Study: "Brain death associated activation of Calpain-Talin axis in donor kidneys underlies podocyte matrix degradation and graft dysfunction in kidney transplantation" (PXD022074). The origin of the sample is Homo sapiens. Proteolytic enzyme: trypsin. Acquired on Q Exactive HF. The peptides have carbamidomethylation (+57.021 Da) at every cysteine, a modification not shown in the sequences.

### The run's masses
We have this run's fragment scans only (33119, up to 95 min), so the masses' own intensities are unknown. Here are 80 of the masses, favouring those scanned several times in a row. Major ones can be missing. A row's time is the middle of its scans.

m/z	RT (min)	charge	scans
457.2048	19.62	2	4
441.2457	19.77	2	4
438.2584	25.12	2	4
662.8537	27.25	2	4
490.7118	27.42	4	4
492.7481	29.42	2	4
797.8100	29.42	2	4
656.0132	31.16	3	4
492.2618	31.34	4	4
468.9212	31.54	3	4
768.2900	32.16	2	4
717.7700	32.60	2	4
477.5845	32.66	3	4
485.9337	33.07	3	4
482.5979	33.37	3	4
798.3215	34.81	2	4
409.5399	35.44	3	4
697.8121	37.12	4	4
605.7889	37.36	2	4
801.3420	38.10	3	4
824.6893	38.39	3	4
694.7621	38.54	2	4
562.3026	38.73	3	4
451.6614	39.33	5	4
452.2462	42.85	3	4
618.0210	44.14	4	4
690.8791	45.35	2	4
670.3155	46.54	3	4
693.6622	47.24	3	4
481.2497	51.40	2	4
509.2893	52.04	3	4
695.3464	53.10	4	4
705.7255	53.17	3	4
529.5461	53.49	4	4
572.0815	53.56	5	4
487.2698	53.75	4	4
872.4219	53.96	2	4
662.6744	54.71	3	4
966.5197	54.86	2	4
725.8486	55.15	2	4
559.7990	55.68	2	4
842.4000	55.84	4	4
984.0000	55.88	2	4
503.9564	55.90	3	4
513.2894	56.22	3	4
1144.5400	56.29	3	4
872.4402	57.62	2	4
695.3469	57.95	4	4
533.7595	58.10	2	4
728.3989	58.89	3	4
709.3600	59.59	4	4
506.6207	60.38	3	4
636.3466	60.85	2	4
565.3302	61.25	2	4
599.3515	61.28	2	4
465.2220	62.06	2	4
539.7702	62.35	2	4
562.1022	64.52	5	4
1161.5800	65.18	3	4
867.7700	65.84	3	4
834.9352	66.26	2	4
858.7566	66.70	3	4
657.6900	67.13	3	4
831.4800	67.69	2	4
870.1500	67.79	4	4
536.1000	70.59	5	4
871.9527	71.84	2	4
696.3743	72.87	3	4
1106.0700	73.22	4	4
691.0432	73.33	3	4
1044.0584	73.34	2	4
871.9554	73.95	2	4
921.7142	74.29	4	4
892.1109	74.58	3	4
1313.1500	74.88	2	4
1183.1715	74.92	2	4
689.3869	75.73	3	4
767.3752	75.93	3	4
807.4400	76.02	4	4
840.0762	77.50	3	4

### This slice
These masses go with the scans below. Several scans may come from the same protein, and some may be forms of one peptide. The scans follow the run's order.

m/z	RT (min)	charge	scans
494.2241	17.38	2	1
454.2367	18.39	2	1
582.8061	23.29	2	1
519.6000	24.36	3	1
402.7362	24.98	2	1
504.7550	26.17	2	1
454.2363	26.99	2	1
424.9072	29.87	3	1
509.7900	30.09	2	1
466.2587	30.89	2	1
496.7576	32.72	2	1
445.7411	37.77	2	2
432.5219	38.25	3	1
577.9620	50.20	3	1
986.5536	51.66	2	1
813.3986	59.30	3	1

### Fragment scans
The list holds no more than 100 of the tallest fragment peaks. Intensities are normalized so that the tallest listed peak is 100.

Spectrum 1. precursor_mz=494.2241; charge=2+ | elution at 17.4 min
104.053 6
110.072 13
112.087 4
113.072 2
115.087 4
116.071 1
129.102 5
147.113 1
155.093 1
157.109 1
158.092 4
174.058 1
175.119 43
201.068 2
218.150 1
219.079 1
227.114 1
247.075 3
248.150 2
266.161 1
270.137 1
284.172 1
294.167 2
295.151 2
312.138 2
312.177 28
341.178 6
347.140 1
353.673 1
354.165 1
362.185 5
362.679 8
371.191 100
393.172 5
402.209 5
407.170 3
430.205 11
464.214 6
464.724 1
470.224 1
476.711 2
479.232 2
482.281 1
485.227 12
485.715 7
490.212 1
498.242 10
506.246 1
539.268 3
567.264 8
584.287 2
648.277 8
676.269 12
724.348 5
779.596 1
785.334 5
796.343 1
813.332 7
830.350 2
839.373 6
Labelled peaks: 175.119 is y1 | 312.177 is y2 | 498.242 is y4 | 371.191 is y6(2+) | 247.075 is b2 | 490.212 is b4 | 676.269 is b6 | 813.332 is b7 | 407.170 is b7(2+) | 157.109 is y1-H2O | 158.092 is y1-NH3 | 294.167 is y2-H2O | 295.151 is y2-NH3 | 724.348 is y6-NH3 | 362.185 is y6-H2O(2+) | 362.679 is y6-NH3(2+) | 839.373 is y7-NH3 | 219.079 is a2 | 648.277 is a6 | 785.334 is a7 | 485.715 is p-NH3(2+) | 430.205 is internal SRGE | 104.053 is immonium M | 110.072 is immonium H | 112.087 is immonium R-NH3
First choice: MDSRGEHR (90%)
Protein: RNA-binding protein FUS (FUS, P35637)

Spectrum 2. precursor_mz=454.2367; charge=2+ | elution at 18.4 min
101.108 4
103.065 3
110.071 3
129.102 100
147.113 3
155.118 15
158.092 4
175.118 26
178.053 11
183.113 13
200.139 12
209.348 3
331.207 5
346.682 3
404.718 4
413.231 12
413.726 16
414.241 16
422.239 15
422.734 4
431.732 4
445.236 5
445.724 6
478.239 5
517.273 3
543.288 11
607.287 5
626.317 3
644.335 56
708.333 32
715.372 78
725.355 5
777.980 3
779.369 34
Labelled peaks: 175.118 is y1 | 331.207 is y3 | 478.239 is y4 | 607.287 is y5 | 708.333 is y6 | 779.369 is y7 | 200.139 is b2 | 158.092 is y1-NH3 | 414.241 is y4-CH4SO | 543.288 is y5-CH4SO | 644.335 is y6-CH4SO | 715.372 is y7-CH4SO | 183.113 is b2-NH3 | 101.108 is a1 | 422.239 is p-CH4SO(2+) | 445.236 is p-H2O(2+) | 445.724 is p-NH3(2+)
First choice: KATEM[+15.9949]GVR (99%)
Protein: Proline dehydrogenase 1, mitochondrial (PRODH, O43272)

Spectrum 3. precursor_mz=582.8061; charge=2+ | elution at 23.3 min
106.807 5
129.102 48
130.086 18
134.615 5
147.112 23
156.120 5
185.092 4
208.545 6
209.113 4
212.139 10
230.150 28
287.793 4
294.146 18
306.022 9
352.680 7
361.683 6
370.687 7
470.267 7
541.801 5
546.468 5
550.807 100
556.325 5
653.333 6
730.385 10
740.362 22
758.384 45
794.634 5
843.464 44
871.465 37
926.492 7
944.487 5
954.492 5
Labelled peaks: 147.112 is y1 | 294.146 is y2 | 470.267 is b4 | 758.384 is b7 | 871.465 is b8 | 129.102 is y1-H2O | 130.086 is y1-NH3 | 230.150 is y2-CH4SO | 653.333 is b6-H2O | 740.362 is b7-H2O | 370.687 is b7-H2O(2+) | 954.492 is b9-CH4SO | 730.385 is a7 | 843.464 is a8 | 550.807 is p-CH4SO(2+)
First choice: RALENSSLM[+15.9949]K (90%)
Protein: Proline dehydrogenase 1, mitochondrial (PRODH, O43272)

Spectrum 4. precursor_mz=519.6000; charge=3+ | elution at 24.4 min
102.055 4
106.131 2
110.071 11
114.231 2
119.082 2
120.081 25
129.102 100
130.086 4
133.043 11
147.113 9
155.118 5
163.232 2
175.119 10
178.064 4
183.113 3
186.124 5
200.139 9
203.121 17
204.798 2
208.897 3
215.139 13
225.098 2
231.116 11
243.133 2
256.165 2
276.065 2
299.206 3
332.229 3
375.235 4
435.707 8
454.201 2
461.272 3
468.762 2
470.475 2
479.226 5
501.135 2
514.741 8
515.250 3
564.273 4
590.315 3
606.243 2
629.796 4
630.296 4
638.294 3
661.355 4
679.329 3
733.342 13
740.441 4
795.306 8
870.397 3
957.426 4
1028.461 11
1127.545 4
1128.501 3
Labelled peaks: 175.119 is y1 | 375.235 is y3 | 733.342 is y6 | 870.397 is y7 | 435.707 is y7(2+) | 957.426 is y8 | 479.226 is y8(2+) | 1028.461 is y9 | 514.741 is y9(2+) | 1127.545 is y10 | 564.273 is y10(2+) | 629.796 is y11(2+) | 679.329 is y12(2+) | 200.139 is b2 | 299.206 is b3 | 183.113 is b2-NH3 | 102.055 is immonium E | 110.071 is immonium H | 630.296 is y11(2+) 13C
First choice: AKVMVASHNEDTVR (99%)
Protein: Proline dehydrogenase 1, mitochondrial (PRODH, O43272)

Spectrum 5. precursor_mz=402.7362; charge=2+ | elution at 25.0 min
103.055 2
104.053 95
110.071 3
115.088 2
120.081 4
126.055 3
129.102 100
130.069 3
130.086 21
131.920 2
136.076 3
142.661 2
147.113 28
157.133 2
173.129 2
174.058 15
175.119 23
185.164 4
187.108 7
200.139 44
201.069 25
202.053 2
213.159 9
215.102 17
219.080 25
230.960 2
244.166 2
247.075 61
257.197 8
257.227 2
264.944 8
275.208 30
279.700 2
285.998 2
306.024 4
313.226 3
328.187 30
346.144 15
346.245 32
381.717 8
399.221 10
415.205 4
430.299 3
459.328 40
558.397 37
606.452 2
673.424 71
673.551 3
Labelled peaks: 147.113 is y1 | 275.208 is y2 | 346.245 is y3 | 459.328 is y4 | 558.397 is y5 | 279.700 is y5(2+) | 673.424 is y6 | 247.075 is b2 | 346.144 is b3 | 129.102 is y1-H2O | 130.086 is y1-NH3 | 257.197 is y2-H2O | 219.080 is a2 | 185.164 is internal VL-CO | 187.108 is internal DV-CO | 200.139 is internal AK | 213.159 is internal VL | 215.102 is internal DV | 328.187 is internal DVL | 399.221 is internal DVLA | 104.053 is immonium M
First choice: MDVLAKK (99%)
Protein: Proline dehydrogenase 1, mitochondrial (PRODH, O43272)

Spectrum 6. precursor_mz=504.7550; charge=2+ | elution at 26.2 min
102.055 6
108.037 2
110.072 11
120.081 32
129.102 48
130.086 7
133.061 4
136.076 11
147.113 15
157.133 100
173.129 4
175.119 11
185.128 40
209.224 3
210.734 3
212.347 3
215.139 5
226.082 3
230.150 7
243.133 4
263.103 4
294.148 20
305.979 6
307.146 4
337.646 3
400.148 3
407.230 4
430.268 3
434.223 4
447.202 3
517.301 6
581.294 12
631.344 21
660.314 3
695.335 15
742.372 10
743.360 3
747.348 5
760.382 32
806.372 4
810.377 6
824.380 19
Labelled peaks: 147.113 is y1 | 294.148 is y2 | 407.230 is y3 | 581.294 is y5 | 695.335 is y6 | 824.380 is y7 | 185.128 is b2 | 129.102 is y1-H2O | 130.086 is y1-NH3 | 230.150 is y2-CH4SO | 430.268 is y4-CH4SO | 517.301 is y5-CH4SO | 631.344 is y6-CH4SO | 760.382 is y7-CH4SO | 806.372 is y7-H2O | 157.133 is a2 | 215.139 is internal LE-CO | 243.133 is internal LE | 102.055 is immonium E
First choice: ALENSSLM[+15.9949]K (99%)
Protein: Proline dehydrogenase 1, mitochondrial (PRODH, O43272)

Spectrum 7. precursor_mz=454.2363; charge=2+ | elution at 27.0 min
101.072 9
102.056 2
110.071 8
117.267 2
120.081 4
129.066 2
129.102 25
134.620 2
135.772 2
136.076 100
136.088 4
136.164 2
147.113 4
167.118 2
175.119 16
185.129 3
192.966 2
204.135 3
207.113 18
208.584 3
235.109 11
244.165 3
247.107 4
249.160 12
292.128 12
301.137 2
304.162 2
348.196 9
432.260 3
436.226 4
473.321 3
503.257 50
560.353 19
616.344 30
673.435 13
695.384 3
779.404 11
Labelled peaks: 175.119 is y1 | 304.162 is y2 | 503.257 is y4 | 616.344 is y5 | 779.404 is y6 | 129.066 is b2 | 292.128 is b3 | 101.072 is a2 | 185.129 is internal LA | 207.113 is internal AY-CO | 235.109 is internal AY | 102.056 is immonium E | 136.076 is immonium Y
First choice: GAYLAQER (99%)
Protein: Proline dehydrogenase 1, mitochondrial (PRODH, O43272)

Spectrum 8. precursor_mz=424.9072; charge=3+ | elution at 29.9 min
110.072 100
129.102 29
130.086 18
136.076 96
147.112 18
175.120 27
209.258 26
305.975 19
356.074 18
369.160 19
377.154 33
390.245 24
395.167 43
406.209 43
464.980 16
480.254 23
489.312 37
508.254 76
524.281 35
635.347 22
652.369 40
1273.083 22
Labelled peaks: 147.112 is y1 | 390.245 is y3 | 489.312 is y4 | 652.369 is y5 | 395.167 is b3 | 508.254 is b4 | 129.102 is y1-H2O | 130.086 is y1-NH3 | 635.347 is y5-NH3 | 377.154 is b3-H2O | 480.254 is a4 | 110.072 is immonium H | 136.076 is immonium Y
First choice: HEQLLYVSRK (99%)
Protein: Proline dehydrogenase 1, mitochondrial (PRODH, O43272)

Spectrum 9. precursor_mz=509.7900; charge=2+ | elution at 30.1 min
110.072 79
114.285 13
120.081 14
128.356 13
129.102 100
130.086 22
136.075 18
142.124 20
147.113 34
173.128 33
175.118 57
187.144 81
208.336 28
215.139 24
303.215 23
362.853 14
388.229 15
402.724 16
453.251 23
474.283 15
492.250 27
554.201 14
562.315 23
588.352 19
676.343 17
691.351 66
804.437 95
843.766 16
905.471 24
Labelled peaks: 147.113 is y1 | 303.215 is y2 | 562.315 is y4 | 691.351 is y5 | 804.437 is y6 | 402.724 is y6(2+) | 905.471 is y7 | 453.251 is y7(2+) | 215.139 is b2 | 129.102 is y1-H2O | 130.086 is y1-NH3 | 187.144 is a2
First choice: LTLEMQRK (99%)
Protein: Proline dehydrogenase 1, mitochondrial (PRODH, O43272)

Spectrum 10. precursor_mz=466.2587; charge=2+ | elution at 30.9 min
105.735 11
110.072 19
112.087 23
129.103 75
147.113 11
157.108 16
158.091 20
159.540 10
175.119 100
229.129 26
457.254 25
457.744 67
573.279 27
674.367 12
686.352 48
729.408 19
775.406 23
Labelled peaks: 175.119 is y1 | 674.367 is y5 | 775.406 is y6 | 573.279 is b4 | 686.352 is b5 | 157.108 is y1-H2O | 158.091 is y1-NH3 | 229.129 is y2-NH3 | 457.254 is p-H2O(2+) | 457.744 is p-NH3(2+) | 112.087 is immonium R-NH3
First choice: RTWELAR (99%)
Protein: Proline dehydrogenase 1, mitochondrial (PRODH, O43272)

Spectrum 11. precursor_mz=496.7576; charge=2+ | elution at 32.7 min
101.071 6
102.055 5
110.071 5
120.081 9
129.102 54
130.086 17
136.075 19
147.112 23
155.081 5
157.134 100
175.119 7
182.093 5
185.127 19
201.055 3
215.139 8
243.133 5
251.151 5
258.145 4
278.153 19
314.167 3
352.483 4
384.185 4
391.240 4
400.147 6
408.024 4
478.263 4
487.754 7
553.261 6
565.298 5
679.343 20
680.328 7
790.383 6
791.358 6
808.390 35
Against scan 6, this peptide measures about 15.99 Da lighter. Shared peaks include that scan's b2 and y1. Shifted by that mass: scan 6's y2 to 278.153, y3 to 391.240, y5 to 565.298, y6 to 679.343, y7 to 808.390.
Labelled peaks: 147.112 is y1 | 278.153 is y2 | 391.240 is y3 | 478.263 is y4 | 565.298 is y5 | 679.343 is y6 | 808.390 is y7 | 185.127 is b2 | 314.167 is b3 | 129.102 is y1-H2O | 130.086 is y1-NH3 | 790.383 is y7-H2O | 791.358 is y7-NH3 | 157.134 is a2 | 487.754 is p-H2O(2+) | 215.139 is internal LE-CO | 243.133 is internal LE | 102.055 is immonium E
First choice: ALENSSLMK (99%)
Protein: Proline dehydrogenase 1, mitochondrial (PRODH, O43272)

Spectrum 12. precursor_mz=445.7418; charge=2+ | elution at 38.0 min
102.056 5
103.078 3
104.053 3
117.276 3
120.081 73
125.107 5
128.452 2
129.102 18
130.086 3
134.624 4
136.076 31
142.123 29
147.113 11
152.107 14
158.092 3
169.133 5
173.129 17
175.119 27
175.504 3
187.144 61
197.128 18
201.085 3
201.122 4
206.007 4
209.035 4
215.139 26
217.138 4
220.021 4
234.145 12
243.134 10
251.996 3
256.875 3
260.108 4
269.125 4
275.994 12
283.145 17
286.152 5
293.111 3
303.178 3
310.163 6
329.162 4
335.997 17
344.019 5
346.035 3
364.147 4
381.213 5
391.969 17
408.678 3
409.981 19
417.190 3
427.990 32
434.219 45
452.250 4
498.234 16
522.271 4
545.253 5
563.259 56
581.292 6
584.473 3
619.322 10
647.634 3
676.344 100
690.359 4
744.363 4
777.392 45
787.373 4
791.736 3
Relative to scan 9, the neutral mass is about 128.10 Da lighter. The peaks in common include scan 9's b2. Moved by the same mass: that scan's y2 to 175.119 (y1 here), y4 to 434.219 (y3 here), y5 to 563.259 (y4 here), y6 to 676.344 (y5 here), y7 to 777.392 (y6 here).
Labelled peaks: 175.119 is y1 | 303.178 is y2 | 434.219 is y3 | 563.259 is y4 | 676.344 is y5 | 777.392 is y6 | 215.139 is b2 | 158.092 is y1-NH3 | 286.152 is y2-NH3 | 417.190 is y3-NH3 | 545.253 is y4-H2O | 197.128 is b2-H2O | 187.144 is a2 | 243.134 is internal LE | 260.108 is internal MQ | 102.056 is immonium E | 104.053 is immonium M
First choice: LTLEMQR (99%)
Protein: Proline dehydrogenase 1, mitochondrial (PRODH, O43272)

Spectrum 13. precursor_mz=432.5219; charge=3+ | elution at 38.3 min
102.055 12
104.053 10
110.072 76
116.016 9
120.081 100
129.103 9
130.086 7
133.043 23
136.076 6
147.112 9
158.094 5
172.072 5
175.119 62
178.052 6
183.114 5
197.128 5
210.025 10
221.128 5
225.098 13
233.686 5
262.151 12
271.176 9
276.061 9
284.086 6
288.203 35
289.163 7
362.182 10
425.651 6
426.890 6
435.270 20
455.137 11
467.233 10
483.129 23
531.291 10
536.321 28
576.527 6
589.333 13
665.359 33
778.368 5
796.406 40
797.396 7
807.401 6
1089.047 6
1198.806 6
Labelled peaks: 175.119 is y1 | 288.203 is y2 | 435.270 is y3 | 536.321 is y4 | 665.359 is y5 | 796.406 is y6 | 467.233 is y7(2+) | 276.061 is b2 | 158.094 is y1-NH3 | 271.176 is y2-NH3 | 133.043 is a1 | 225.098 is internal SH | 102.055 is immonium E | 104.053 is immonium M | 110.072 is immonium H | 120.081 is immonium F
First choice: CDSHMETFLR (99%)
Protein: Proline dehydrogenase 1, mitochondrial (PRODH, O43272)

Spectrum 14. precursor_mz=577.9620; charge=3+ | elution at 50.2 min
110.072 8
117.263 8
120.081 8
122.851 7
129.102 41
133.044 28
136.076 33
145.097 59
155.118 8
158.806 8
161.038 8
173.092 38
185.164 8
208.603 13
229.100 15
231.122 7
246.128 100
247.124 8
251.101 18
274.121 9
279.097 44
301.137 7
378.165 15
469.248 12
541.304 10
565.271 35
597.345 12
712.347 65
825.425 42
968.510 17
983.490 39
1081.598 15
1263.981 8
Labelled peaks: 469.248 is y4 | 597.345 is y5 | 968.510 is y8 | 1081.598 is y9 | 541.304 is y9(2+) | 274.121 is b2 | 129.102 is y1-H2O | 133.044 is a1 | 246.128 is a2 | 378.165 is internal DYV | 110.072 is immonium H | 136.076 is immonium Y
First choice: CLDYVLEELKHNAK (90%)
Protein: Proline dehydrogenase 1, mitochondrial (PRODH, O43272)

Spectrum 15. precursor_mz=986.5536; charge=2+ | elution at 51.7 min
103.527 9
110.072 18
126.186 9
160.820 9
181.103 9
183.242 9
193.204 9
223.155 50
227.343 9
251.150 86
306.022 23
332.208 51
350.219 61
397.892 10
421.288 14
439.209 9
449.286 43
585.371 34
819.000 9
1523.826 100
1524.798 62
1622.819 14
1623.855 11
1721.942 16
Labelled peaks: 585.371 is y5 | 1523.826 is y14 | 1721.942 is y16 | 251.150 is b2 | 350.219 is b3 | 449.286 is b4 | 332.208 is b3-H2O | 223.155 is a2 | 110.072 is immonium H
First choice: HLVVPNAQTGQLEPLLSR (60%)
Protein: Proline dehydrogenase 1, mitochondrial (PRODH, O43272), if the peptide is right

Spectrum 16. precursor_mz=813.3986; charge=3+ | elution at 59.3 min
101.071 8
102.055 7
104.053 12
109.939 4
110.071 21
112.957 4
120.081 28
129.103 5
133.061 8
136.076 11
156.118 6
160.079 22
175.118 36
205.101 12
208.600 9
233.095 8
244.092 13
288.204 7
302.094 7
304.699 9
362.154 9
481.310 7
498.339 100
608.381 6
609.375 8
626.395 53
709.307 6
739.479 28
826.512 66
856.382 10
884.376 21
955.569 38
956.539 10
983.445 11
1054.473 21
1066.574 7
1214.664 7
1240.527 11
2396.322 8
Labelled peaks: 175.118 is y1 | 288.204 is y2 | 498.339 is y4 | 626.395 is y5 | 739.479 is y6 | 826.512 is y7 | 955.569 is y8 | 233.095 is b2 | 884.376 is b7 | 983.445 is b8 | 1054.473 is b9 | 1240.527 is b11 | 481.310 is y4-NH3 | 609.375 is y5-NH3 | 1066.574 is y9-NH3 | 362.154 is b3-H2O | 205.101 is a2 | 856.382 is a7 | 244.092 is internal DQ | 101.071 is immonium Q | 102.055 is immonium E | 104.053 is immonium M | 110.071 is immonium H | 120.081 is immonium F | 136.076 is immonium Y
First choice: MTFYGHFVAGEDQESIQPLLR (99%)
Protein: Proline dehydrogenase 1, mitochondrial (PRODH, O43272)

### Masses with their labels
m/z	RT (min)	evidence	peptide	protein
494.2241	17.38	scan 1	MDSRGEHR	FUS
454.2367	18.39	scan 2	KATEM[+15.9949]GVR	PRODH
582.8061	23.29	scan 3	RALENSSLM[+15.9949]K	PRODH
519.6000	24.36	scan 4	AKVMVASHNEDTVR	PRODH
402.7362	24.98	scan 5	MDVLAKK	PRODH
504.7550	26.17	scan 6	ALENSSLM[+15.9949]K	PRODH
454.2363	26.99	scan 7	GAYLAQER	PRODH
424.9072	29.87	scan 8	HEQLLYVSRK	PRODH
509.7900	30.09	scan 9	LTLEMQRK	PRODH
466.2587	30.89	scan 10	RTWELAR	PRODH
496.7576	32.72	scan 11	ALENSSLMK	PRODH
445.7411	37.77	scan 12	LTLEMQR	PRODH
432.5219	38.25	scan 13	CDSHMETFLR	PRODH
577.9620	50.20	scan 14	CLDYVLEELKHNAK	PRODH
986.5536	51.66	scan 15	HLVVPNAQTGQLEPLLSR (uncertain)	PRODH, if the peptide is right
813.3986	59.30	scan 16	MTFYGHFVAGEDQESIQPLLR	PRODH

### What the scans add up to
- Scans 2, 3, 4, 5, 6, 7, 8, 9, 10, 11, 12, 13, 14 and 16: 13 peptides of Proline dehydrogenase 1, mitochondrial (PRODH, O43272). These scans cover residues 66-72, 89-98, 111-131, 208-217, 363-376, 393-400, 444-451, 477-504 and 564-573 of its 600 residues. Scan 15 may belong here too.